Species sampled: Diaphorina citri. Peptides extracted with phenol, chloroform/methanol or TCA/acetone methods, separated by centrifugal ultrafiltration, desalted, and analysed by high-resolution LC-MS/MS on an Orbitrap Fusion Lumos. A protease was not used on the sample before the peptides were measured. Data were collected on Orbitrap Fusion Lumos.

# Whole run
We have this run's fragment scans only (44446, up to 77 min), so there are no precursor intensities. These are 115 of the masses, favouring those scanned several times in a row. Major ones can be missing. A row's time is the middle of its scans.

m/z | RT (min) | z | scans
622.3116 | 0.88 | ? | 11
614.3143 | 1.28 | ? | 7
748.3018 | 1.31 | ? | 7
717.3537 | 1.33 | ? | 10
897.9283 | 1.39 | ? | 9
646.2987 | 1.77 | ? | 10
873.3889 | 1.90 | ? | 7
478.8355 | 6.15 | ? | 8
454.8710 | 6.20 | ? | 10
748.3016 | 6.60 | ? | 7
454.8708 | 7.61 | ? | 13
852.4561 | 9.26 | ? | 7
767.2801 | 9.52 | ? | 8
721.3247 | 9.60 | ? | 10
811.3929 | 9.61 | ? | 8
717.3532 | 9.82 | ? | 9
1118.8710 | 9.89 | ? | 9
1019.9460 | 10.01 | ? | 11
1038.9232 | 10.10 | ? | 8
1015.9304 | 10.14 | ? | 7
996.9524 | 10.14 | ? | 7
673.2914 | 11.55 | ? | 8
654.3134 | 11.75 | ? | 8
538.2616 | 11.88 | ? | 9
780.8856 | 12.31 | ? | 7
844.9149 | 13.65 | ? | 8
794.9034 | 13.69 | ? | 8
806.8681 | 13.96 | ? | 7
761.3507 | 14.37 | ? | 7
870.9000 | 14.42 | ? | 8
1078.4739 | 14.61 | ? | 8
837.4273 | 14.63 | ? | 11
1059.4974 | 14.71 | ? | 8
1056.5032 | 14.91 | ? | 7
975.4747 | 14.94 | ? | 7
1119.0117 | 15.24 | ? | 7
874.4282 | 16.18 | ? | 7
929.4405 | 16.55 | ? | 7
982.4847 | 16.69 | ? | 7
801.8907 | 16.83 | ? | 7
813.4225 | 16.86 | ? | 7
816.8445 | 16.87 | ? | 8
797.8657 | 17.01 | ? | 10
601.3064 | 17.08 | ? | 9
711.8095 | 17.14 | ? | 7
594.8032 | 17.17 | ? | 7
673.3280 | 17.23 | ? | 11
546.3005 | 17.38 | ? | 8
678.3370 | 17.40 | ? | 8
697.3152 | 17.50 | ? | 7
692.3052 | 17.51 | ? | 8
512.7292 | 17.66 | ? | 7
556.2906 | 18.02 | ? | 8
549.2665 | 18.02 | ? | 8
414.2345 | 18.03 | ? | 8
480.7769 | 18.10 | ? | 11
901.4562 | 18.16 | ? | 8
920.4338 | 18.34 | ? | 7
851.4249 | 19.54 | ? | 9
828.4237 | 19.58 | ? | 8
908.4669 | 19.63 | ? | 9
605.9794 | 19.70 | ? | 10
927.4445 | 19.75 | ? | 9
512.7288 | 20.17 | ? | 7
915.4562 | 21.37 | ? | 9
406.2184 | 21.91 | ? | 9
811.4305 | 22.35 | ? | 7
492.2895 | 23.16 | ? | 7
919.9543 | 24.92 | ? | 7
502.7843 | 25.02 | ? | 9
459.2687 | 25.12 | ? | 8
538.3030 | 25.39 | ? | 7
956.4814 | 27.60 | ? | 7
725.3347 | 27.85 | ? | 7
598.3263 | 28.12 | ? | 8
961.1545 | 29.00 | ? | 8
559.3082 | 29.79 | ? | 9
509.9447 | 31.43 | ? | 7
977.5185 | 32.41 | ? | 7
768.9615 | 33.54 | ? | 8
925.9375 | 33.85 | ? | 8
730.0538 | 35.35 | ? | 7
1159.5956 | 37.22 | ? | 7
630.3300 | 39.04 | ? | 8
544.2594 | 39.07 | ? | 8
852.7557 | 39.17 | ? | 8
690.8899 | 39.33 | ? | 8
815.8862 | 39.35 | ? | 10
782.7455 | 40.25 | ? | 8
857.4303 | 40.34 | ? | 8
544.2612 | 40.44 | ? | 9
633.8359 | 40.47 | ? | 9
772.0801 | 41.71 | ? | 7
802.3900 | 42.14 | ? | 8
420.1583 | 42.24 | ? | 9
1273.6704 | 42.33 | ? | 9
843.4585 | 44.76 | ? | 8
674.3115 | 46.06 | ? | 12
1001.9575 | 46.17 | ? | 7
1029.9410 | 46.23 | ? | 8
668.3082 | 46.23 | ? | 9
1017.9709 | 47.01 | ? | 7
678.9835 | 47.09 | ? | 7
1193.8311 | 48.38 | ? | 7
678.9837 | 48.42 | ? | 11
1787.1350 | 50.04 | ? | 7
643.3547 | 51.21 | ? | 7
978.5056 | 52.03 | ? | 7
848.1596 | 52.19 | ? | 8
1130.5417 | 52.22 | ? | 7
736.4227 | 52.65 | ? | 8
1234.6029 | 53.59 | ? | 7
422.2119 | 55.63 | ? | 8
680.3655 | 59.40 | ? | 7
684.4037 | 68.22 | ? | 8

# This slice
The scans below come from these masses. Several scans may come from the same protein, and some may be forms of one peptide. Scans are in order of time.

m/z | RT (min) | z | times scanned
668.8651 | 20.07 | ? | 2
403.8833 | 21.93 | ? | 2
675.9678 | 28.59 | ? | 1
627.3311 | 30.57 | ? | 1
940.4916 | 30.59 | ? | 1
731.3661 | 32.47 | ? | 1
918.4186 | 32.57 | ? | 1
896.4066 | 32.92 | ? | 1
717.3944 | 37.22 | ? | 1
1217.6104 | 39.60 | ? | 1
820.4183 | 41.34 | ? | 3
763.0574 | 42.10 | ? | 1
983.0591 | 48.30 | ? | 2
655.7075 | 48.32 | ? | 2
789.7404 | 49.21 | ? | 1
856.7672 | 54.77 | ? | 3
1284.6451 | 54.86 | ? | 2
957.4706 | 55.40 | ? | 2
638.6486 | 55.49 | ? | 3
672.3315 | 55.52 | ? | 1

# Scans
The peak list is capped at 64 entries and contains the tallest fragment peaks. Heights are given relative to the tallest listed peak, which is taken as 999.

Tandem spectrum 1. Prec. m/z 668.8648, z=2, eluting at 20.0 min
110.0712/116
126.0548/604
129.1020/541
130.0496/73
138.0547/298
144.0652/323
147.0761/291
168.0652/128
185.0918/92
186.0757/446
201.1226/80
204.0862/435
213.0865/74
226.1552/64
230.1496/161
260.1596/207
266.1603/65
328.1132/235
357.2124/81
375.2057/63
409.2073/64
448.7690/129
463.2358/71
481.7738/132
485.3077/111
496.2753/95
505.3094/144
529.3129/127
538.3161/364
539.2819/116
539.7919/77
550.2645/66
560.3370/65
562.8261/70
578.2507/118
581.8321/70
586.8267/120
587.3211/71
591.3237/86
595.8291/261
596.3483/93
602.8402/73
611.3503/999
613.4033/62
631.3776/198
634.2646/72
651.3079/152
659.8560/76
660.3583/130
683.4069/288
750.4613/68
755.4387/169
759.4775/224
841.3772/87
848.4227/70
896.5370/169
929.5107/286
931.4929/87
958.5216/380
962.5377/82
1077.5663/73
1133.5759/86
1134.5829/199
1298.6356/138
Interpretation: DPDLHKAATKIQ (prob. 0.99)
Protein: Neuromodulin (LOC103524910, A0A3Q0IMV4)
Labelled peaks:
mz,ion
110.0712,immonium H
130.0496,y1-NH3
147.0761,y1
185.0918,a2
213.0865,b2
260.1596,y2
328.1132,b3
448.7690,y8++
505.3094,y9++
539.2819,b10++
550.2645,a5
560.3370,y5
562.8261,y10++
578.2507,b5
586.8267,b11-H2O++
587.3211,b11-NH3++
591.3237,internal-PDLHK
595.8291,b11++
602.8402,y11-NH3++
611.3503,y11++
631.3776,y6
659.8560,precursor-H2O++
759.4775,y7
848.4227,b8
896.5370,y8
1077.5663,b10

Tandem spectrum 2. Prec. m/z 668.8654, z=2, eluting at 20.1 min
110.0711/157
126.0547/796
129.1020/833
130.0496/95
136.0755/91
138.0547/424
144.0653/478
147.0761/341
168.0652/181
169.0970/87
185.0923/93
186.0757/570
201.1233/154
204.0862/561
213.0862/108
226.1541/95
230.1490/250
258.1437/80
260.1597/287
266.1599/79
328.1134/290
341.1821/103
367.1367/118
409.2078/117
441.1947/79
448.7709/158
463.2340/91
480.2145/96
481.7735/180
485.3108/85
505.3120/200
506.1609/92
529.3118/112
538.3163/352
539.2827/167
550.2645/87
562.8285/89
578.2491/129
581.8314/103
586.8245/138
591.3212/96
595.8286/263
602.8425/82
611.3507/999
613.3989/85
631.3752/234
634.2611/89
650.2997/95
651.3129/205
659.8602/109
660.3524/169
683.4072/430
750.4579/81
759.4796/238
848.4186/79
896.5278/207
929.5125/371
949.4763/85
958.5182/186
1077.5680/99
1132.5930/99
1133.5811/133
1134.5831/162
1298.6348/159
Same precursor as scan 1 and at about the same time. Shared peaks include scan 1's y2, y6, y7, y8, y8++, y9++, y10++ and y11++.
Interpretation: DPDLHKAATKIQ (prob. 0.99)
Protein: Neuromodulin (LOC103524910, A0A3Q0IMV4)
Labelled peaks:
mz,ion
110.0711,immonium H
130.0496,y1-NH3
147.0761,y1
185.0923,a2
213.0862,b2
260.1597,y2
328.1134,b3
441.1947,b4
448.7709,y8++
505.3120,y9++
539.2827,b10++
550.2645,a5
562.8285,y10++
578.2491,b5
586.8245,b11-H2O++
591.3212,internal-PDLHK
595.8286,b11++
602.8425,y11-NH3++
611.3507,y11++
631.3752,y6
659.8602,precursor-H2O++
660.3524,precursor-NH3++
759.4796,y7
848.4186,b8
896.5278,y8
949.4763,b9
1077.5680,b10

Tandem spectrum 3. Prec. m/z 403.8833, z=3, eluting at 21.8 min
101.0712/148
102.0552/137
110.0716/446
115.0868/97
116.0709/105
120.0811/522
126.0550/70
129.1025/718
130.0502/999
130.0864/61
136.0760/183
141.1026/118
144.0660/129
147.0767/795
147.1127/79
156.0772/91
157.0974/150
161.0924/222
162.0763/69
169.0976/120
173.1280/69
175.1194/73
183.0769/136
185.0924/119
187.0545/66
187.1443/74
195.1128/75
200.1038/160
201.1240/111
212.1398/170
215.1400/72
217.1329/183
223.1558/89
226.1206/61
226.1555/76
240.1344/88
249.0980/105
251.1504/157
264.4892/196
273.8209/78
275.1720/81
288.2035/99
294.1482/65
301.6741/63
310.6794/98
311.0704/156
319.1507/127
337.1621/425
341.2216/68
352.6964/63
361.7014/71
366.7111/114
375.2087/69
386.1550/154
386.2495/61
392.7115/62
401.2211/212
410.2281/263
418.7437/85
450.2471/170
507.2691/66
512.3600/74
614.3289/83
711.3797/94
Interpretation: AQHLGKSPPFQ (prob. 0.99)
Protein: Myosin heavy chain, muscle-like isoform X2 (LOC103524328, A0A3Q0JLG5)
Labelled peaks:
mz,ion
101.0712,immonium Q
110.0716,immonium H
120.0811,immonium F
130.0502,y1-NH3
147.0767,y1
157.0974,internal-SP-CO
183.0769,b2-NH3
185.0924,internal-SP
195.1128,internal-PP
200.1038,b2
223.1558,internal-HL-CO
251.1504,internal-HL
294.1482,y2
319.1507,b3-H2O
337.1621,b3
352.6964,b7-H2O++
361.7014,b7++
401.2211,b8-H2O++
410.2281,b8++
450.2471,b4
507.2691,b5

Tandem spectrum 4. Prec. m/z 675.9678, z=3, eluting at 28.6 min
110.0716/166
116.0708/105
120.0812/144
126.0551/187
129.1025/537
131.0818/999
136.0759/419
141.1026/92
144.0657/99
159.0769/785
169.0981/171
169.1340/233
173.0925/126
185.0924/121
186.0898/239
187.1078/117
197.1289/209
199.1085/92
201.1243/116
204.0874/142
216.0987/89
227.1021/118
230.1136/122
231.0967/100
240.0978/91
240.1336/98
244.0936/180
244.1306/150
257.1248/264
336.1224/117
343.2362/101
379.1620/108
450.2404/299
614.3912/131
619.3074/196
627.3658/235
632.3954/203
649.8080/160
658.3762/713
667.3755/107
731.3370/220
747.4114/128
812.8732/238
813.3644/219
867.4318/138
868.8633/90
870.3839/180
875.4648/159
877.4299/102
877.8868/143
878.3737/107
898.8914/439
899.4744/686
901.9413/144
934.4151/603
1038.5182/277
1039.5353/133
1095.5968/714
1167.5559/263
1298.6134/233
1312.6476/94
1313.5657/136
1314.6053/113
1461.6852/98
Interpretation: SAAGDYYMEYQKRESDI (prob. 0.99)
Protein: Uncharacterized protein LOC103513672 isoform X1 (LOC103513672, A0A1S3D8Q0)
Labelled peaks:
mz,ion
131.0818,a2
136.0759,immonium Y
159.0769,b2
230.1136,b3
244.0936,internal-AGD
336.1224,internal-GDY
619.3074,y5
649.8080,y10++
731.3370,y11++
747.4114,y6
812.8732,y12++
870.3839,y13++
875.4648,y7
898.8914,y14++
934.4151,y15++
1038.5182,y8
1167.5559,y9
1298.6134,y10
1461.6852,y11

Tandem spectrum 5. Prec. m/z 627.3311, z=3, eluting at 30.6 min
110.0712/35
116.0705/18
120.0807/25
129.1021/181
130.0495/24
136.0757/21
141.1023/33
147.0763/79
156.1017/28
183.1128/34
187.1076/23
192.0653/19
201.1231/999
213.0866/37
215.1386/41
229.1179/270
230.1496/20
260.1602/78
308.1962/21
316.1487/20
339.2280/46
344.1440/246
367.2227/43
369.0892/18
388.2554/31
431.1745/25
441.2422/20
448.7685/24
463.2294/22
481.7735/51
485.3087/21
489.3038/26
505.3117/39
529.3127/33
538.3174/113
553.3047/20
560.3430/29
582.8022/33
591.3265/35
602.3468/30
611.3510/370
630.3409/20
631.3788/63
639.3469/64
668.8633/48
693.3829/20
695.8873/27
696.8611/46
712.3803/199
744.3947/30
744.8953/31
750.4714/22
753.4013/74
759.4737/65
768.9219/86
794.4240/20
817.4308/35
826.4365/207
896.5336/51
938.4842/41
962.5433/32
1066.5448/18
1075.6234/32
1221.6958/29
Relative to scan 2, this peptide measures about 543.26 Da heavier. Recurring here: that scan's y1, y2, y6, y7, y8, y8++, y9++ and y11++.
Interpretation: DIDLSDPDLHKAATKIQ (prob. 0.99)
Protein: Neuromodulin (LOC103524910, A0A3Q0IMV4)
Labelled peaks:
mz,ion
110.0712,immonium H
130.0495,y1-NH3
147.0763,y1
201.1231,a2
213.0866,internal-DP
229.1179,b2
230.1496,internal-TK
260.1602,y2
316.1487,a3
344.1440,b3
388.2554,y3
431.1745,internal-DLSD
448.7685,y8++
463.2294,internal-PDLH
489.3038,y4
505.3117,y9++
560.3430,y5
591.3265,internal-PDLHK
602.3468,y11-H2O++
611.3510,y11++
631.3788,y6
668.8633,y12++
712.3803,y13++
759.4737,y7
768.9219,y14++
817.4308,y15-H2O++
826.4365,y15++
896.5336,y8
1221.6958,y11

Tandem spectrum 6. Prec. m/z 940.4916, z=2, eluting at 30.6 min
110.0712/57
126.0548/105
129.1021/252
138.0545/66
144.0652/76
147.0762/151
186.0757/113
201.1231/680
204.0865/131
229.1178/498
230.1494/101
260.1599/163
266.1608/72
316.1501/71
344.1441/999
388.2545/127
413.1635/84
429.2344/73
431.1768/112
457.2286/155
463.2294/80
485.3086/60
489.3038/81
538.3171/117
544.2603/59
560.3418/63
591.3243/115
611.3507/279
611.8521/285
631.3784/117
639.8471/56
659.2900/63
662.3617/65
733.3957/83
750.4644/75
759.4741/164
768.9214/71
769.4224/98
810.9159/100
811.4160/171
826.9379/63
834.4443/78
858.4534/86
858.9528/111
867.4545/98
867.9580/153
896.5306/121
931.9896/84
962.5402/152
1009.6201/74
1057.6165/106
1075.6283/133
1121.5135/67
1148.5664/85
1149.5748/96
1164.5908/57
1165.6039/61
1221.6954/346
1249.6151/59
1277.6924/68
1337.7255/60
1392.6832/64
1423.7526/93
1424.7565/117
Same neutral mass as scan 5, at another charge and at about the same time. Shared peaks include that scan's y4, y5, y6, y7, y8, y11, y11++ and y14++.
Interpretation: DIDLSDPDLHKAATKIQ (prob. 0.99)
Protein: Neuromodulin (LOC103524910, A0A3Q0IMV4)
Labelled peaks:
mz,ion
110.0712,immonium H
147.0762,y1
201.1231,a2
229.1178,b2
230.1494,internal-TK
260.1599,y2
266.1608,internal-HK
316.1501,a3
344.1441,b3
388.2545,y3
429.2344,a4
431.1768,internal-DLSD
457.2286,b4
463.2294,internal-PDLH
489.3038,y4
544.2603,b5
560.3418,y5
591.3243,internal-PDLHK
611.3507,y11++
611.8521,y11++ isotope
631.3784,y6
659.2900,b6
662.3617,internal-PDLHKA
759.4741,y7
768.9214,y14++
769.4224,y14++ isotope
810.9159,b15++
811.4160,b15++ isotope
858.4534,b16-H2O++
858.9528,b16-NH3++
867.4545,b16++
867.9580,b16++ isotope
896.5306,y8
1009.6201,y9
1121.5135,b10
1221.6954,y11
1249.6151,b11
1423.7526,y13
1424.7565,y13 isotope

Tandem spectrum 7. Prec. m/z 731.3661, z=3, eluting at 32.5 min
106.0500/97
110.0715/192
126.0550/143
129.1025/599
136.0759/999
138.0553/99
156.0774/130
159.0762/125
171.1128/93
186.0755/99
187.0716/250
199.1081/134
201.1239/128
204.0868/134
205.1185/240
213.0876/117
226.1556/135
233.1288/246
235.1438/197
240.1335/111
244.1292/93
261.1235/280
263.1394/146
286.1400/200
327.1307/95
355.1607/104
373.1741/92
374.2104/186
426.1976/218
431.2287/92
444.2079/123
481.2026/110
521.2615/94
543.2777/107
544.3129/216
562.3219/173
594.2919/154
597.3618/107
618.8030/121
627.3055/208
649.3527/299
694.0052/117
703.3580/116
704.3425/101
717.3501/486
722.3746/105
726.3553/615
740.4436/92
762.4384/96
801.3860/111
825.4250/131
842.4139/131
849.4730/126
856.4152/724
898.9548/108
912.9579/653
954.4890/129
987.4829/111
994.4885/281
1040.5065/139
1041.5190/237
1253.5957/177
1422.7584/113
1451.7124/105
Interpretation: PKVEKSAGEDPDPTPYLYVS (prob. 0.99)
Protein: Myosin heavy chain, muscle-like isoform X2 (LOC103524328, A0A3Q0JLG5)
Labelled peaks:
mz,ion
106.0500,y1
136.0759,immonium Y
159.0762,internal-SA
171.1128,internal-PT-CO
187.0716,internal-GE
199.1081,internal-PT
205.1185,y2
213.0876,internal-DP
226.1556,b2
233.1288,internal-PY-CO
235.1438,internal-YV-CO
261.1235,internal-PY
263.1394,internal-YV
374.2104,internal-PYL
521.2615,b10++
627.3055,b12++
717.3501,b14-H2O++
726.3553,b14++
856.4152,b16++
912.9579,b17++
994.4885,b18++
1041.5190,b10
1253.5957,b12
1451.7124,b14

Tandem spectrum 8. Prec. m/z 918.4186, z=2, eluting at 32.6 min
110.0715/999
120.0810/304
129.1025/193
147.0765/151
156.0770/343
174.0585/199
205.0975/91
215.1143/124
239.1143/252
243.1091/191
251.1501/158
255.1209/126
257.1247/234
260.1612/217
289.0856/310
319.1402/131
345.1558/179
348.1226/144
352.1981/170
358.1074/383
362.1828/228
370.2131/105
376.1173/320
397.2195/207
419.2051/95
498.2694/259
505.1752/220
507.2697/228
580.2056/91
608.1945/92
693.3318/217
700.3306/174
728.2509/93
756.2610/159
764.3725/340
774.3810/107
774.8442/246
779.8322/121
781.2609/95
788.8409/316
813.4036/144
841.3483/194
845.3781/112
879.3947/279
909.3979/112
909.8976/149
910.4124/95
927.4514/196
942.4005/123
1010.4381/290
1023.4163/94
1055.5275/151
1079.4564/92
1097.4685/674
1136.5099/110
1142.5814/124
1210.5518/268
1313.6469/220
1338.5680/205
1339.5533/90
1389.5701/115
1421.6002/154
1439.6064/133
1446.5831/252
Interpretation: (+42.01)-MDSFGNSKNLSDTHIQ (prob. 0.99)
Protein: Mitochondrial import inner membrane translocase subunit Tim23 (LOC103524808, A0A1S3DU77)
Labelled peaks:
mz,ion
110.0715,immonium H
120.0810,immonium F
147.0765,y1
174.0585,b1
205.0975,internal-FG
239.1143,internal-TH
251.1501,internal-HI
260.1612,y2
289.0856,b2
319.1402,internal-FGN
348.1226,a3
352.1981,internal-THI
358.1074,b3-H2O
376.1173,b3
397.2195,y3
498.2694,y4
505.1752,b4-H2O
580.2056,b5
700.3306,y6
774.3810,y14++
779.8322,b14-H2O++
788.8409,b14++
813.4036,y7
845.3781,b15++
909.3979,precursor-H2O++
909.8976,precursor-NH3++
910.4124,y8-NH3
927.4514,y8
1023.4163,b9
1136.5099,b10
1142.5814,y10
1313.6469,y12
1338.5680,b12
1421.6002,b13-H2O
1439.6064,b13

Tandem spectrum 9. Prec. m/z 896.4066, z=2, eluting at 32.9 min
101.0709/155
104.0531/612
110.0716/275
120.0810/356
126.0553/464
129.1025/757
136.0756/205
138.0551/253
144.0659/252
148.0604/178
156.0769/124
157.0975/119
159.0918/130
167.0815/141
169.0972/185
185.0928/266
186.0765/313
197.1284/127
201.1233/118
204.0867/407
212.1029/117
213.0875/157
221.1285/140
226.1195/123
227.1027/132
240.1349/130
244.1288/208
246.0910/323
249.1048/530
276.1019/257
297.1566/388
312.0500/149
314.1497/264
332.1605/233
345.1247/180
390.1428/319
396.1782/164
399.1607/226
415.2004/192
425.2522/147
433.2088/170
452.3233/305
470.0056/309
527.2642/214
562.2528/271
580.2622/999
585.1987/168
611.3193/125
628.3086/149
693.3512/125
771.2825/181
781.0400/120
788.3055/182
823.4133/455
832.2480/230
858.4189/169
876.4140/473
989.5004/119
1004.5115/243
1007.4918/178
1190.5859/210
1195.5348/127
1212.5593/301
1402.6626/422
Interpretation: SGMNPDWKPAQPSFTE (prob. 0.99)
Protein: NADH dehydrogenase [ubiquinone] 1 beta subcomplex subunit 10 (LOC103522507, A0A3Q0JMM6)
Labelled peaks:
mz,ion
101.0709,immonium Q
104.0531,immonium M
120.0810,immonium F
148.0604,y1
159.0918,immonium W
249.1048,y2
276.1019,b3
297.1566,internal-PAQ
314.1497,internal-PSF-H2O
332.1605,internal-PSF
390.1428,b4
396.1782,y3
425.2522,internal-KPAQ
433.2088,internal-PSFT
527.2642,internal-PDWK
562.2528,y5-H2O
580.2622,y5
585.1987,b6-NH3
628.3086,internal-PAQPSF
771.2825,b7-NH3
788.3055,b7
876.4140,y8
1004.5115,y9
1190.5859,y10
1195.5348,b11-NH3
1212.5593,b11
1402.6626,y12

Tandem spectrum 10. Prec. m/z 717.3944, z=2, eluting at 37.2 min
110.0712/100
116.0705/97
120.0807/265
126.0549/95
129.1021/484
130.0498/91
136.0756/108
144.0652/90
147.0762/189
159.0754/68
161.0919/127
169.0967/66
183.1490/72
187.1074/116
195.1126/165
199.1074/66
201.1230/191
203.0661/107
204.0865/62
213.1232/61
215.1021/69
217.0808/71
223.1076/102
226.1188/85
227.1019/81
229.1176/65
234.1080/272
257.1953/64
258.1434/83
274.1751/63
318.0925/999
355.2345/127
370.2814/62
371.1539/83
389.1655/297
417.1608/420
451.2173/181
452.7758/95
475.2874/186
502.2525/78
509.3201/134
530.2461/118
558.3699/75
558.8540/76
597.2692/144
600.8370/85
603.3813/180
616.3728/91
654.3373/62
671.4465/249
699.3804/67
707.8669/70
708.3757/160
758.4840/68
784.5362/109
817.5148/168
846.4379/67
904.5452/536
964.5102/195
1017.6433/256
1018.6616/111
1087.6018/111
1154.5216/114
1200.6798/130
Interpretation: SDDVLSTIKKISQ (prob. 0.99)
Protein: NADH dehydrogenase [ubiquinone] 1 alpha subcomplex subunit 2 (LOC103518365, A0A1S3DHA7)
Labelled peaks:
mz,ion
130.0498,y1-NH3
147.0762,y1
187.1074,internal-DV-CO
201.1230,internal-LS
203.0661,b2
215.1021,internal-DV
217.0808,y2-NH3
234.1080,y2
257.1953,internal-KK
318.0925,b3
370.2814,internal-IKK
389.1655,a4
417.1608,b4
452.7758,y8++
475.2874,y4
502.2525,a5
509.3201,y9++
530.2461,b5
558.8540,y10++
603.3813,y5
616.3728,y11++
817.5148,y7
904.5452,y8
1087.6018,b10
1200.6798,b11

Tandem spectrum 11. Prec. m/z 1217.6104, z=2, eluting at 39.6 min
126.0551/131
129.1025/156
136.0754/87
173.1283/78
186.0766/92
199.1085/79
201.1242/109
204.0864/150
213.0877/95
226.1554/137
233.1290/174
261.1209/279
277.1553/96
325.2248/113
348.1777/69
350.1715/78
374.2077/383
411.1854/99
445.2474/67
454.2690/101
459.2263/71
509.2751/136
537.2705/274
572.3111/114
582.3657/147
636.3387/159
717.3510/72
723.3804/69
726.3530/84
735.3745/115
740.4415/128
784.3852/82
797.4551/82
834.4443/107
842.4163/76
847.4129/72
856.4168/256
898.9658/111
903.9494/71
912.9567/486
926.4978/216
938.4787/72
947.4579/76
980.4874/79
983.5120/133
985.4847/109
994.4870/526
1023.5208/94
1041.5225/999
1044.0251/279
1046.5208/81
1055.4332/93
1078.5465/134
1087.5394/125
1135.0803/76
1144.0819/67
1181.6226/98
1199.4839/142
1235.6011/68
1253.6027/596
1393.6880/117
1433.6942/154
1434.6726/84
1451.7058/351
Compared with scan 7, the neutral mass is about 242.13 Da heavier. Recurring here: that scan's b2, b10, b12, b14, b14++, b16++, b17++ and b18++. Moved by the same mass: scan 7's y1 to 348.1777 (y3 here).
Interpretation: PKVEKSAGEDPDPTPYLYVSLE (prob. 0.99)
Protein: Myosin heavy chain, muscle-like isoform X2 (LOC103524328, A0A3Q0JLG5)
Labelled peaks:
mz,ion
136.0754,immonium Y
173.1283,internal-SL-CO
199.1085,internal-PT
201.1242,internal-SL
213.0877,internal-DP
226.1554,b2
277.1553,internal-YL
325.2248,b3
348.1777,y3
350.1715,internal-YVS
374.2077,internal-PYL
411.1854,internal-PDPT
454.2690,b4
459.2263,internal-PTPY
537.2705,internal-PYLY
572.3111,internal-PTPYL
582.3657,b5
636.3387,internal-PYLYV
717.3510,b14-H2O++
726.3530,b14++
735.3745,internal-PTPYLY
797.4551,b8
847.4129,b16-H2O++
856.4168,b16++
903.9494,b17-H2O++
912.9567,b17++
926.4978,b9
983.5120,y8
985.4847,b18-H2O++
994.4870,b18++
1023.5208,b10-H2O
1041.5225,b10
1044.0251,b19++
1087.5394,b20++
1135.0803,b21-H2O++
1144.0819,b21++
1181.6226,y10
1235.6011,b12-H2O
1253.6027,b12
1393.6880,y12
1433.6942,b14-H2O
1434.6726,b14-NH3
1451.7058,b14

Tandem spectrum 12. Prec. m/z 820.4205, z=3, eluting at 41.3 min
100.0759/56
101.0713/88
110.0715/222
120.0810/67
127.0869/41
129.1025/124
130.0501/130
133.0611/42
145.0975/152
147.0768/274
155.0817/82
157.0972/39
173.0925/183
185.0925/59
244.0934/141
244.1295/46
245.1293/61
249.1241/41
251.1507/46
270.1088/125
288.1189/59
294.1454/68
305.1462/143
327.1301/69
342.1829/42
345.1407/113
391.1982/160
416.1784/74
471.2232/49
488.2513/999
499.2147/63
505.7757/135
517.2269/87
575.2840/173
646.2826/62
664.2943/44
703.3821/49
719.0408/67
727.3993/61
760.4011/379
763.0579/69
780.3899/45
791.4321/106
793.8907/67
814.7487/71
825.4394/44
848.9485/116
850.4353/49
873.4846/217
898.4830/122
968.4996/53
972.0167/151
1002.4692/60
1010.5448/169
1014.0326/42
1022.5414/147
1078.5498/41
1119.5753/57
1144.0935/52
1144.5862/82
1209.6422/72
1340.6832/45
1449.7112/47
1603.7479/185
Relative to scan 3, the neutral mass is about 1249.61 Da heavier. Recurring here: scan 3's y1 and y2. Moved by the same mass: scan 3's b2 to 1449.7112 (b13 here).
Interpretation: ATDQTFVDKLMAQHLGKSPPFQ (prob. 0.99)
Protein: Myosin heavy chain, muscle-like isoform X2 (LOC103524328, A0A3Q0JLG5)
Labelled peaks:
mz,ion
101.0713,immonium Q
110.0715,immonium H
120.0810,immonium F
130.0501,y1-NH3
145.0975,a2
147.0768,y1
155.0817,b2-H2O
157.0972,internal-SP-CO
173.0925,b2
185.0925,internal-SP
244.0934,internal-DQ
244.1295,internal-DK
245.1293,internal-PF
249.1241,internal-TF
251.1507,internal-HL
270.1088,b3-H2O
288.1189,b3
294.1454,y2
327.1301,internal-TDQ-H2O
342.1829,internal-PPF
345.1407,internal-TDQ
391.1982,y3
416.1784,b4
471.2232,y4-NH3
488.2513,y4
499.2147,b5-H2O
505.7757,y9++
517.2269,b5
575.2840,y5
646.2826,b6-H2O
664.2943,b6
703.3821,y6
760.4011,y7
763.0579,y20+++
791.4321,y14++
793.8907,b14++
814.7487,precursor-NH3+++
848.9485,y15++
850.4353,b15++
873.4846,y8
898.4830,y16++
972.0167,y17++
1010.5448,y9
1014.0326,y18-NH3++
1022.5414,y18++
1119.5753,b10
1144.0935,y20++
1144.5862,y20++ isotope
1209.6422,y11
1340.6832,y12
1449.7112,b13

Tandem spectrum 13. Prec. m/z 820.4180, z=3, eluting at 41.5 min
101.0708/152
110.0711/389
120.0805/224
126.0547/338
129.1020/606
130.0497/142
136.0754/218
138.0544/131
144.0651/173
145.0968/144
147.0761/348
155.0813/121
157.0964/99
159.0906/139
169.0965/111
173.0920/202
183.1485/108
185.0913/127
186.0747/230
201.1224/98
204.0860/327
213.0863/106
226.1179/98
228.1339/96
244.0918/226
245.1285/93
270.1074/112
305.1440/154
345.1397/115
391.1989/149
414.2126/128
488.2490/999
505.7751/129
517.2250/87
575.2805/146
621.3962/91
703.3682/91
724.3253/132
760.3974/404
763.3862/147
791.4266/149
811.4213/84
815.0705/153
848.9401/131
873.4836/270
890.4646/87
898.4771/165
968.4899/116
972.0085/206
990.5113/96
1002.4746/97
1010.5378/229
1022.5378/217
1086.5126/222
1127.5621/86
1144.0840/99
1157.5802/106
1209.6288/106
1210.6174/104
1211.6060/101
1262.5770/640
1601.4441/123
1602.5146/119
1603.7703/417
The same precursor as scan 12 and at about the same time. Recurring here: scan 12's y9++, y11, y14++, y15++, y16++, y17++, y18++ and y20++.
Interpretation: ATDQTFVDKLMAQHLGKSPPFQ (prob. 0.99)
Protein: Myosin heavy chain, muscle-like isoform X2 (LOC103524328, A0A3Q0JLG5)
Labelled peaks:
mz,ion
101.0708,immonium Q
110.0711,immonium H
120.0805,immonium F
130.0497,y1-NH3
145.0968,a2
147.0761,y1
155.0813,b2-H2O
157.0964,internal-SP-CO
173.0920,b2
185.0913,internal-SP
244.0918,internal-DQ
245.1285,internal-PF
270.1074,b3-H2O
345.1397,internal-TDQ
391.1989,y3
488.2490,y4
505.7751,y9++
517.2250,b5
575.2805,y5
703.3682,y6
760.3974,y7
791.4266,y14++
848.9401,y15++
873.4836,y8
898.4771,y16++
972.0085,y17++
1010.5378,y9
1022.5378,y18++
1144.0840,y20++
1209.6288,y11

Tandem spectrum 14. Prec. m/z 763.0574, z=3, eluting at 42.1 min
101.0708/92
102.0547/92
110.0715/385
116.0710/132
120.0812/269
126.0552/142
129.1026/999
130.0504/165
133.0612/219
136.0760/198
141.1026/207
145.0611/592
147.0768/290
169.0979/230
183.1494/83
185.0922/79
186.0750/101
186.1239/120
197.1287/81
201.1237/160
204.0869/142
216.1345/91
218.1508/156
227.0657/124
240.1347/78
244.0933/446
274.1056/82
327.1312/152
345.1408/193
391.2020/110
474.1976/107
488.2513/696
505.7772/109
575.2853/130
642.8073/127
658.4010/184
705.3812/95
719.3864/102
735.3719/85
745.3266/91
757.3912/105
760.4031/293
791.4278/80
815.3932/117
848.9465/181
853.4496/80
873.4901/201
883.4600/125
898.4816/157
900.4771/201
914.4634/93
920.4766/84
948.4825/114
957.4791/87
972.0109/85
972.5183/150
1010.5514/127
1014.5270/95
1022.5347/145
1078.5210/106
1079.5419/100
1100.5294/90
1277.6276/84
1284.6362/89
Against scan 13, the neutral mass is about 172.08 Da lighter. Shared peaks include that scan's y8, y9, y9++, y14++, y15++, y16++, y17++ and y18++. Shifted by that mass: scan 13's b5 to 345.1408 (b3 here).
Interpretation: DQTFVDKLMAQHLGKSPPFQ (prob. 0.99)
Protein: Myosin heavy chain, muscle-like isoform X2 (LOC103524328, A0A3Q0JLG5)
Labelled peaks:
mz,ion
101.0708,immonium Q
110.0715,immonium H
120.0812,immonium F
130.0504,y1-NH3
147.0768,y1
185.0922,internal-SP
186.1239,internal-GK
216.1345,internal-KS
227.0657,b2-NH3
244.0933,b2
327.1312,b3-H2O
345.1408,b3
391.2020,y3
474.1976,b4-H2O
488.2513,y4
505.7772,y9++
575.2853,y5
757.3912,precursor-NH3+++
760.4031,y7
791.4278,y14++
848.9465,y15++
873.4901,y8
898.4816,y16++
972.0109,y17++
972.5183,y17++ isotope
1010.5514,y9
1022.5347,y18++
1078.5210,b9
1277.6276,b11

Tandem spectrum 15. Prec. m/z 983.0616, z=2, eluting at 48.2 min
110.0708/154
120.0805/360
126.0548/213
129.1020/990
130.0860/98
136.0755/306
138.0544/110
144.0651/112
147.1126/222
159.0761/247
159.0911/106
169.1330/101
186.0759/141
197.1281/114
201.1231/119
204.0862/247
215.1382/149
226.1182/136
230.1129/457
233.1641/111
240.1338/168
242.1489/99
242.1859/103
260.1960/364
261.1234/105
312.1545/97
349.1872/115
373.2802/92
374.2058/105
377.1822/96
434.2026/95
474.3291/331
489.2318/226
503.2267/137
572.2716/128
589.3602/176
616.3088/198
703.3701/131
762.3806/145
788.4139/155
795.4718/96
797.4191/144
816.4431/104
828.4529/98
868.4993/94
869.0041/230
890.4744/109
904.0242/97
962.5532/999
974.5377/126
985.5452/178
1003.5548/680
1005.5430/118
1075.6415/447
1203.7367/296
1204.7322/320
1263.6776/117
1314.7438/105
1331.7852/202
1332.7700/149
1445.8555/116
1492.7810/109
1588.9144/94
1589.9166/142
Interpretation: SAAFGSLQKLPYIDTLLK (prob. 0.99)
Protein: Cytochrome b-c1 complex subunit 2, mitochondrial (LOC103510564, A0A3Q0J125)
Labelled peaks:
mz,ion
120.0805,immonium F
129.1020,y1-H2O
130.0860,y1-NH3
136.0755,immonium Y
147.1126,y1
159.0761,b2
197.1281,internal-TL-H2O
201.1231,internal-SL
215.1382,internal-TL
230.1129,b3
242.1489,internal-LQ
242.1859,y2-H2O
260.1960,y2
261.1234,internal-PY
349.1872,a4
373.2802,y3
374.2058,internal-LPY
377.1822,b4
434.2026,b5
474.3291,y4
489.2318,internal-PYID
503.2267,b6-H2O
589.3602,y5
616.3088,b7-H2O
703.3701,internal-PYIDTL
762.3806,b8
788.4139,b15-NH3++
868.4993,y15++
890.4744,b9
904.0242,y16++
962.5532,y8
974.5377,precursor-NH3++
985.5452,b10-H2O
1003.5548,b10
1075.6415,y9
1203.7367,y10
1204.7322,y10 isotope
1263.6776,b12
1314.7438,y11-NH3
1331.7852,y11
1588.9144,y14
1589.9166,y14 isotope

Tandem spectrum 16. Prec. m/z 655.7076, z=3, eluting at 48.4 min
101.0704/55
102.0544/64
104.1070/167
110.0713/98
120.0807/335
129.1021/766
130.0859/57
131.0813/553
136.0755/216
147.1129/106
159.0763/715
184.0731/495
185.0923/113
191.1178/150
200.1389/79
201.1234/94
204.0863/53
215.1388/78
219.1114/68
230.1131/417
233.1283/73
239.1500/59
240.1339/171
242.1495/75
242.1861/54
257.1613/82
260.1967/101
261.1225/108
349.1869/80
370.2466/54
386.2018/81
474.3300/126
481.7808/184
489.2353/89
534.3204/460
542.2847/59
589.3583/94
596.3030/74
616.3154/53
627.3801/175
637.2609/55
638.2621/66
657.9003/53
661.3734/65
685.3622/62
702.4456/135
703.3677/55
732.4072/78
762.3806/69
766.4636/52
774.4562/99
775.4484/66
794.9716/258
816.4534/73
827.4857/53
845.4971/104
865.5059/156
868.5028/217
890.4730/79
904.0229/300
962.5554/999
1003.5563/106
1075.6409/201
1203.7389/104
The same neutral mass as scan 15, in a different charge state and at about the same time. Recurring here: that scan's y2, y4, y5, y8, y9, y10, y15++ and y16++.
Interpretation: SAAFGSLQKLPYIDTLLK (prob. 0.99)
Protein: Cytochrome b-c1 complex subunit 2, mitochondrial (LOC103510564, A0A3Q0J125)
Labelled peaks:
mz,ion
101.0704,immonium Q
120.0807,immonium F
129.1021,y1-H2O
130.0859,y1-NH3
131.0813,a2
136.0755,immonium Y
147.1129,y1
159.0763,b2
191.1178,internal-AF-CO
201.1234,internal-SL
215.1388,internal-TL
219.1114,internal-AF
230.1131,b3
233.1283,internal-PY-CO
242.1495,internal-LQ
242.1861,y2-H2O
257.1613,internal-QK
260.1967,y2
261.1225,internal-PY
370.2466,internal-LQK
386.2018,internal-GSLQ
474.3300,y4
481.7808,y8++
489.2353,internal-PYID
589.3583,y5
616.3154,b7-H2O
702.4456,y6
703.3677,internal-PYIDTL
762.3806,b8
766.4636,y13++
794.9716,y14++
865.5059,y7
868.5028,y15++
890.4730,b9
904.0229,y16++
962.5554,y8
1003.5563,b10
1075.6409,y9
1203.7389,y10

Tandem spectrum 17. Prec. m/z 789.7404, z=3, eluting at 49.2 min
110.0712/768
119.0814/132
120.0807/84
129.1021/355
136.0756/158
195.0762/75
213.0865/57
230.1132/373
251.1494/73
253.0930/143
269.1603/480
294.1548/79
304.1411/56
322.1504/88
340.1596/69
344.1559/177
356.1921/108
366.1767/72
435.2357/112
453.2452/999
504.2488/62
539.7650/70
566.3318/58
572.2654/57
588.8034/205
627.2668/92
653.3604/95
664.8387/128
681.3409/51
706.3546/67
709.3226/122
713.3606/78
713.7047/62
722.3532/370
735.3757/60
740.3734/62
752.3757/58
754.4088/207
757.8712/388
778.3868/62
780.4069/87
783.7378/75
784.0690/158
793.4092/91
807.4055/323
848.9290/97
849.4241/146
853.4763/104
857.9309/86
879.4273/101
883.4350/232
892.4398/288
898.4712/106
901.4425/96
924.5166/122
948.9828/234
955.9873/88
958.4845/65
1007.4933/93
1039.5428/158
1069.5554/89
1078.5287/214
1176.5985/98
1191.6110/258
Interpretation: TQNLDHVAQAIHDAVTSIPSHL (prob. 0.99)
Protein: aspartate transaminase (LOC103512360, A0A3Q0IZJ4)
Labelled peaks:
mz,ion
110.0712,immonium H
213.0865,b2-NH3
230.1132,b2
251.1494,y2-H2O
253.0930,internal-DH
269.1603,y2
304.1411,internal-PSH-H2O
322.1504,internal-PSH
344.1559,b3
356.1921,y3
366.1767,internal-LDH
435.2357,y4-H2O
453.2452,y4
504.2488,b9++
539.7650,b10++
566.3318,y5
572.2654,b5
588.8034,y11++
653.3604,y6
664.8387,b12++
709.3226,b6
722.3532,b13++
754.4088,y7
757.8712,b14++
780.4069,y15++
783.7378,precursor-H2O+++
784.0690,precursor-NH3+++
807.4055,b15++
848.9290,b16-H2O++
849.4241,b16-H2O++ isotope
853.4763,y8
857.9309,b16++
879.4273,b8
892.4398,b17-H2O++
898.4712,y17++
901.4425,b17++
924.5166,y9
948.9828,b18-H2O++
955.9873,y18++
1007.4933,b9
1039.5428,y10
1069.5554,y20++
1078.5287,b10
1176.5985,y11
1191.6110,b11

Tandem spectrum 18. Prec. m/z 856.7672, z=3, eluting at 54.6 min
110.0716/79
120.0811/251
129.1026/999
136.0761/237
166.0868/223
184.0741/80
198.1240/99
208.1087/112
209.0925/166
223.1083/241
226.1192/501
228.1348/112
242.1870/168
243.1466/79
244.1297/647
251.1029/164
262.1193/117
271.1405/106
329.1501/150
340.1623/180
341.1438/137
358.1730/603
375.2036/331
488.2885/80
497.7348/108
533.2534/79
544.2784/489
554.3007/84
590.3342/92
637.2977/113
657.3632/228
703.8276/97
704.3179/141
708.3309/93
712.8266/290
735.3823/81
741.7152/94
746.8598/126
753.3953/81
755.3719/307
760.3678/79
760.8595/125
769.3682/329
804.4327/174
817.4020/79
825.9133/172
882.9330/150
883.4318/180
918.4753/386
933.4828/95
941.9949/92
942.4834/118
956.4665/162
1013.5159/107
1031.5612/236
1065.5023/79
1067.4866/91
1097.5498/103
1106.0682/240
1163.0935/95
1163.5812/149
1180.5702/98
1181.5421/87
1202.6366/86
Interpretation: DKNPVTSHDASTNGLINFLKSYF (prob. 0.99)
Protein: Glucose-6-phosphate isomerase (LOC103514039, A0A1S3DAU5)
Labelled peaks:
mz,ion
110.0716,immonium H
120.0811,immonium F
136.0761,immonium Y
166.0868,y1
223.1083,internal-SY-CO
226.1192,b2-H2O
228.1348,internal-IN
242.1870,internal-LK
243.1466,internal-KN
244.1297,b2
251.1029,internal-SY
262.1193,internal-NF
329.1501,y2
340.1623,b3-H2O
341.1438,b3-NH3
358.1730,b3
375.2036,internal-INF
488.2885,internal-LINF
497.7348,b9++
533.2534,b10++
544.2784,y4
554.3007,b5
637.2977,internal-PVTSHD
657.3632,y5
703.8276,b14-H2O++
704.3179,b14-NH3++
712.8266,b14++
760.3678,b15-H2O++
760.8595,b15-NH3++
769.3682,b15++
804.4327,y6
817.4020,b16-NH3++
825.9133,b16++
882.9330,b17++
883.4318,b17++ isotope
918.4753,y7
956.4665,b18++
1031.5612,y8
1065.5023,b10
1097.5498,y20-NH3++
1106.0682,y20++
1163.0935,y21++

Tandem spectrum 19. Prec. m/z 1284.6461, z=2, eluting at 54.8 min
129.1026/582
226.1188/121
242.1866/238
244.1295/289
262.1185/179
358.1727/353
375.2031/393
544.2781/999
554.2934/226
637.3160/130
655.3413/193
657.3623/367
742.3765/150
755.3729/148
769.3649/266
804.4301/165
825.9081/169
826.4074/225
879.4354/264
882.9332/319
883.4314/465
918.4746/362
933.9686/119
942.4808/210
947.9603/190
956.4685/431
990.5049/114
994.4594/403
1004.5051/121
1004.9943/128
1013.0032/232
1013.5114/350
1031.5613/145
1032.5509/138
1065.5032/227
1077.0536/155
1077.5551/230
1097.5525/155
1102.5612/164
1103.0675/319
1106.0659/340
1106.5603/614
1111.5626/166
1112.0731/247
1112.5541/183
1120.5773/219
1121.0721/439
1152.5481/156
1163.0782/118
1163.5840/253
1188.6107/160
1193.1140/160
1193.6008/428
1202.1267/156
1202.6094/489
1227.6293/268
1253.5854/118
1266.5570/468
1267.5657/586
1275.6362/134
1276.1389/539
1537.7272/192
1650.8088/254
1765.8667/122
Same neutral mass as scan 18, at another charge and at about the same time. The peaks in common include that scan's b18++, y4, y5, y6, y7, y8, y20++ and y21++.
Interpretation: DKNPVTSHDASTNGLINFLKSYF (prob. 0.99)
Protein: Glucose-6-phosphate isomerase (LOC103514039, A0A1S3DAU5)
Labelled peaks:
mz,ion
226.1188,b2-H2O
242.1866,internal-LK
244.1295,b2
262.1185,internal-NF
358.1727,b3
375.2031,internal-INF
544.2781,y4
554.2934,b5
655.3413,b6
657.3623,y5
742.3765,b7
769.3649,b15++
804.4301,y6
825.9081,b16++
826.4074,b16++ isotope
879.4354,b8
882.9332,b17++
883.4314,b17++ isotope
918.4746,y7
947.9603,b18-NH3++
956.4685,b18++
994.4594,b9
1004.5051,b19-NH3++
1013.0032,b19++
1013.5114,b19++ isotope
1031.5613,y8
1065.5032,b10
1077.0536,b20++
1077.5551,b20++ isotope
1097.5525,y20-NH3++
1106.0659,y20++
1106.5603,y20++ isotope
1111.5626,b21-H2O++
1112.0731,b21-H2O++ isotope
1120.5773,b21++
1121.0721,b21++ isotope
1163.0782,y21++
1163.5840,y21++ isotope
1193.6008,b22-NH3++
1253.5854,b12
1275.6362,precursor-H2O++
1276.1389,precursor-NH3++
1537.7272,b15
1650.8088,b16

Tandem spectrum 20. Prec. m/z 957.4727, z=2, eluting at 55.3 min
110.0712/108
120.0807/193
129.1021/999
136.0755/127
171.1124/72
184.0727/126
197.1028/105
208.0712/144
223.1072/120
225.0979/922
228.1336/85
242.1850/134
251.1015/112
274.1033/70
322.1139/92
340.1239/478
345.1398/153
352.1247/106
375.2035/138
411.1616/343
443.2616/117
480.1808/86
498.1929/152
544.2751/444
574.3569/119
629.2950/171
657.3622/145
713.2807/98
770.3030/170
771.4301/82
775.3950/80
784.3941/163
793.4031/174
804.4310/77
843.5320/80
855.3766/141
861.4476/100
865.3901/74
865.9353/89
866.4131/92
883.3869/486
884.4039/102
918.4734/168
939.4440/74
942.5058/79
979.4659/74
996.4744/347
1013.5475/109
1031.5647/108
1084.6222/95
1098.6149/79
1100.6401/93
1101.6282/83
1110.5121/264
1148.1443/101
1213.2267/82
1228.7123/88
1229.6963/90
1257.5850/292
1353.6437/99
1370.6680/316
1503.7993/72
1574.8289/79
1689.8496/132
Compared with scan 19, the neutral mass is about 654.35 Da lighter. The peaks in common include that scan's y4, y5, y6, y7 and y8. Moved by the same mass, divided by the ion's charge: that scan's b10 to 411.1616 (b4 here), b15 to 883.3869 (b9 here), b16 to 996.4744 (b10 here), b18++ to 629.2950 (b12++ here), b21++ to 793.4031 (b15++ here).
Interpretation: SHDASTNGLINFLKSYF (prob. 0.99)
Protein: Glucose-6-phosphate isomerase (LOC103514039, A0A1S3DAU5)
Labelled peaks:
mz,ion
110.0712,immonium H
120.0807,immonium F
136.0755,immonium Y
171.1124,internal-GL
197.1028,a2
223.1072,internal-SY-CO
225.0979,b2
228.1336,internal-IN
242.1850,internal-LK
251.1015,internal-SY
274.1033,internal-DAS
322.1139,b3-H2O
340.1239,b3
375.2035,internal-INF
411.1616,b4
480.1808,b5-H2O
498.1929,b5
544.2751,y4
629.2950,b12++
657.3622,y5
713.2807,b7
770.3030,b8
784.3941,b15-H2O++
793.4031,b15++
804.4310,y6
865.3901,b9-H2O
865.9353,b16-H2O++
866.4131,b16-NH3++
883.3869,b9
918.4734,y7
996.4744,b10
1013.5475,y8-H2O
1031.5647,y8
1110.5121,b11
1257.5850,b12
1353.6437,b13-NH3
1370.6680,b13
1503.7993,y13
1574.8289,y14
1689.8496,y15

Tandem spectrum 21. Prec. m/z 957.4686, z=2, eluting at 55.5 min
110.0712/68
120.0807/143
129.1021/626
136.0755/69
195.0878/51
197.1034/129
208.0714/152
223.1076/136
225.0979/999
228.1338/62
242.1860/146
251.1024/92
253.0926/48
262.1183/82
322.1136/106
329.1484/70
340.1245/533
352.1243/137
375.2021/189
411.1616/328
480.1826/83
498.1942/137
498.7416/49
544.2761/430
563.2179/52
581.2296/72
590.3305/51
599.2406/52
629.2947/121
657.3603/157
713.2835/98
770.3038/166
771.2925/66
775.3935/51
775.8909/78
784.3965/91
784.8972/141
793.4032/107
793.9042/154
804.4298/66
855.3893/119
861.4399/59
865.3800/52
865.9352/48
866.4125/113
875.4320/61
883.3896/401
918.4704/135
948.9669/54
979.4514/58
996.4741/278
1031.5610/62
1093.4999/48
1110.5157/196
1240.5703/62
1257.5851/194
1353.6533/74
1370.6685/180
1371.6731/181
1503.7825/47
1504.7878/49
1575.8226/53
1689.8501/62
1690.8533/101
Same precursor as scan 20 and at about the same time. Recurring here: scan 20's b15++, y4, y5, y6, y7, y8, y13 and y15.
Interpretation: SHDASTNGLINFLKSYF (prob. 0.99)
Protein: Glucose-6-phosphate isomerase (LOC103514039, A0A1S3DAU5)
Labelled peaks:
mz,ion
110.0712,immonium H
120.0807,immonium F
136.0755,immonium Y
197.1034,a2
223.1076,internal-SY-CO
225.0979,b2
228.1338,internal-IN
242.1860,internal-LK
251.1024,internal-SY
253.0926,internal-HD
262.1183,internal-NF
322.1136,b3-H2O
329.1484,y2
340.1245,b3
375.2021,internal-INF
411.1616,b4
480.1826,b5-H2O
498.1942,b5
498.7416,b10++
544.2761,y4
581.2296,b6-H2O
599.2406,b6
629.2947,b12++
657.3603,y5
713.2835,b7
770.3038,b8
784.3965,b15-H2O++
784.8972,b15-H2O++ isotope
793.4032,b15++
793.9042,b15++ isotope
804.4298,y6
855.3893,a9
865.3800,b9-H2O
865.9352,b16-H2O++
866.4125,b16-NH3++
883.3896,b9
918.4704,y7
948.9669,precursor-NH3++
979.4514,b10-NH3
996.4741,b10
1031.5610,y8
1093.4999,b11-NH3
1110.5157,b11
1257.5851,b12
1353.6533,b13-NH3
1370.6685,b13
1371.6731,b13 isotope
1503.7825,y13
1504.7878,y13 isotope
1689.8501,y15
1690.8533,y15 isotope

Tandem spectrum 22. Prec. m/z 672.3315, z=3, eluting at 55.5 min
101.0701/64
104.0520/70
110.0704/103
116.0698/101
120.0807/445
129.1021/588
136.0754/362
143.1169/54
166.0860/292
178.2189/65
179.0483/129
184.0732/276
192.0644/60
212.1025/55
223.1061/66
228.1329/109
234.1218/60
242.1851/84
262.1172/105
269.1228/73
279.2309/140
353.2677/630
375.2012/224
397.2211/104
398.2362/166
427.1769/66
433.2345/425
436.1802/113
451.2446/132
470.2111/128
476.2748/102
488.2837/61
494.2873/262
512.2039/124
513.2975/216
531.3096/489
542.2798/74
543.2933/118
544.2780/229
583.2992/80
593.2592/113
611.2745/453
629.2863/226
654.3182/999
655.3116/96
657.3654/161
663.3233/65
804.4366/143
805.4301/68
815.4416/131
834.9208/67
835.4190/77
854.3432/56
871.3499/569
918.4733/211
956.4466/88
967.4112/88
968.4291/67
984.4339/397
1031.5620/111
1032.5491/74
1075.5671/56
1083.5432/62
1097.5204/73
Relative to scan 20, this peptide measures about 101.04 Da heavier. Shared peaks include scan 20's y4, y5, y6, y7 and y8. Moved by the same mass: that scan's b4 to 512.2039 (b5 here), b8 to 871.3499 (b9 here), b9 to 984.4339 (b10 here), b10 to 1097.5204 (b11 here).
Interpretation: TSHDASTNGLINFLKSYF (prob. 0.90)
Protein: Glucose-6-phosphate isomerase (LOC103514039, A0A1S3DAU5)
Labelled peaks:
mz,ion
110.0704,immonium H
120.0807,immonium F
136.0754,immonium Y
166.0860,y1
375.2012,internal-INF
398.2362,internal-NGLI
427.1769,b9-H2O++
436.1802,b9++
488.2837,internal-LINF
512.2039,b5
544.2780,y4
657.3654,y5
804.4366,y6
834.9208,b16-H2O++
835.4190,b16-NH3++
854.3432,b9-NH3
871.3499,b9
918.4733,y7
956.4466,a10
967.4112,b10-NH3
984.4339,b10
1031.5620,y8
1097.5204,b11

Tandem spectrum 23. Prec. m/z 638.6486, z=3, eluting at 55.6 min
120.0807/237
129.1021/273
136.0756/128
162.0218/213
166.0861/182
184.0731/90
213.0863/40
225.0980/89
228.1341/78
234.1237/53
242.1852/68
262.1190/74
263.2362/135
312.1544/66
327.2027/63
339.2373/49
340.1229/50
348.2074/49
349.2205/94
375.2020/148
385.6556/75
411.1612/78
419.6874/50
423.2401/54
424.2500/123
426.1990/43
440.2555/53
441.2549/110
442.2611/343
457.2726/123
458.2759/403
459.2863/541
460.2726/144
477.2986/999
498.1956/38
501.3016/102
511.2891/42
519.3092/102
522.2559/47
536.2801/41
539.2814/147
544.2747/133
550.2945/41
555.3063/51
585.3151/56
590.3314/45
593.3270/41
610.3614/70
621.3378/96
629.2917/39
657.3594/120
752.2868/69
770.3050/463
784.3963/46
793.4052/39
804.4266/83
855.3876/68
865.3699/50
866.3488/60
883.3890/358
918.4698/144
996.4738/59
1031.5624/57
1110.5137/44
Same neutral mass as scan 21, at another charge and at about the same time. The peaks in common include that scan's b11, b12++, b15++, y4, y5, y6, y7 and y8.
Interpretation: SHDASTNGLINFLKSYF (prob. 0.99)
Protein: Glucose-6-phosphate isomerase (LOC103514039, A0A1S3DAU5)
Labelled peaks:
mz,ion
120.0807,immonium F
136.0756,immonium Y
166.0861,y1
225.0980,b2
340.1229,b3
375.2020,internal-INF
385.6556,b8++
411.1612,b4
498.1956,b5
544.2747,y4
629.2917,b12++
657.3594,y5
770.3050,b8
784.3963,b15-H2O++
793.4052,b15++
804.4266,y6
865.3699,b9-H2O
883.3890,b9
918.4698,y7
996.4738,b10
1031.5624,y8
1110.5137,b11

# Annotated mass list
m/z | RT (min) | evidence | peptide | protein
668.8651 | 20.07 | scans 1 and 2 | DPDLHKAATKIQ | Neuromodulin (A0A3Q0IMV4)
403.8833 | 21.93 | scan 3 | AQHLGKSPPFQ | Myosin heavy chain, muscle-like isoform X2 (A0A3Q0JLG5)
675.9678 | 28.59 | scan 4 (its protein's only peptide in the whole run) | SAAGDYYMEYQKRESDI | Uncharacterized protein LOC103513672 isoform X1 (A0A1S3D8Q0) (rests on one peptide)
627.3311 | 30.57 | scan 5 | DIDLSDPDLHKAATKIQ | Neuromodulin (A0A3Q0IMV4)
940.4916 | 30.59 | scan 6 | DIDLSDPDLHKAATKIQ | Neuromodulin (A0A3Q0IMV4)
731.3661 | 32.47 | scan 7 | PKVEKSAGEDPDPTPYLYVS | Myosin heavy chain, muscle-like isoform X2 (A0A3Q0JLG5)
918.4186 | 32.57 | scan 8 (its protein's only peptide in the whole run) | (+42.01)-MDSFGNSKNLSDTHIQ | Mitochondrial import inner membrane translocase subunit Tim23 (A0A1S3DU77) (rests on one peptide)
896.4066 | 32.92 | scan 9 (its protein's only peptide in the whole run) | SGMNPDWKPAQPSFTE | NADH dehydrogenase [ubiquinone] 1 beta subcomplex subunit 10 (A0A3Q0JMM6) (rests on one peptide)
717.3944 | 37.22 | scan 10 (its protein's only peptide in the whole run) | SDDVLSTIKKISQ | NADH dehydrogenase [ubiquinone] 1 alpha subcomplex subunit 2 (A0A1S3DHA7) (rests on one peptide)
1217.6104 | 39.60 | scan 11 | PKVEKSAGEDPDPTPYLYVSLE | Myosin heavy chain, muscle-like isoform X2 (A0A3Q0JLG5)
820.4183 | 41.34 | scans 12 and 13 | ATDQTFVDKLMAQHLGKSPPFQ | Myosin heavy chain, muscle-like isoform X2 (A0A3Q0JLG5)
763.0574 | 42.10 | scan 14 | DQTFVDKLMAQHLGKSPPFQ | Myosin heavy chain, muscle-like isoform X2 (A0A3Q0JLG5)
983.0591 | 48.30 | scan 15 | SAAFGSLQKLPYIDTLLK | Cytochrome b-c1 complex subunit 2, mitochondrial (A0A3Q0J125)
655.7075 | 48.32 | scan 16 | SAAFGSLQKLPYIDTLLK | Cytochrome b-c1 complex subunit 2, mitochondrial (A0A3Q0J125)
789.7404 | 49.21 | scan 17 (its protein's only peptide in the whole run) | TQNLDHVAQAIHDAVTSIPSHL | aspartate transaminase (A0A3Q0IZJ4) (rests on one peptide)
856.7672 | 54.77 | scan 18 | DKNPVTSHDASTNGLINFLKSYF | Glucose-6-phosphate isomerase (A0A1S3DAU5)
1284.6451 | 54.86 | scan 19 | DKNPVTSHDASTNGLINFLKSYF | Glucose-6-phosphate isomerase (A0A1S3DAU5)
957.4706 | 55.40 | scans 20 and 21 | SHDASTNGLINFLKSYF | Glucose-6-phosphate isomerase (A0A1S3DAU5)
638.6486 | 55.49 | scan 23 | SHDASTNGLINFLKSYF | Glucose-6-phosphate isomerase (A0A1S3DAU5)
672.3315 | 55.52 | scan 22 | TSHDASTNGLINFLKSYF | Glucose-6-phosphate isomerase (A0A1S3DAU5)

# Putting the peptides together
- Scans 1, 2, 5 and 6: 2 peptides of Neuromodulin (LOC103524910, A0A3Q0IMV4). These scans cover residues 172-188 of its 209 residues.
- Scans 3, 7, 11, 12, 13 and 14: 5 peptides of Myosin heavy chain, muscle-like isoform X2 (LOC103524328, A0A3Q0JLG5). These scans cover residues 2-23 and 543-564 of its 642 residues.
- Scans 18, 19, 20, 21, 22 and 23: 3 peptides of Glucose-6-phosphate isomerase (LOC103514039, A0A1S3DAU5). These scans cover residues 538-560 of its 560 residues.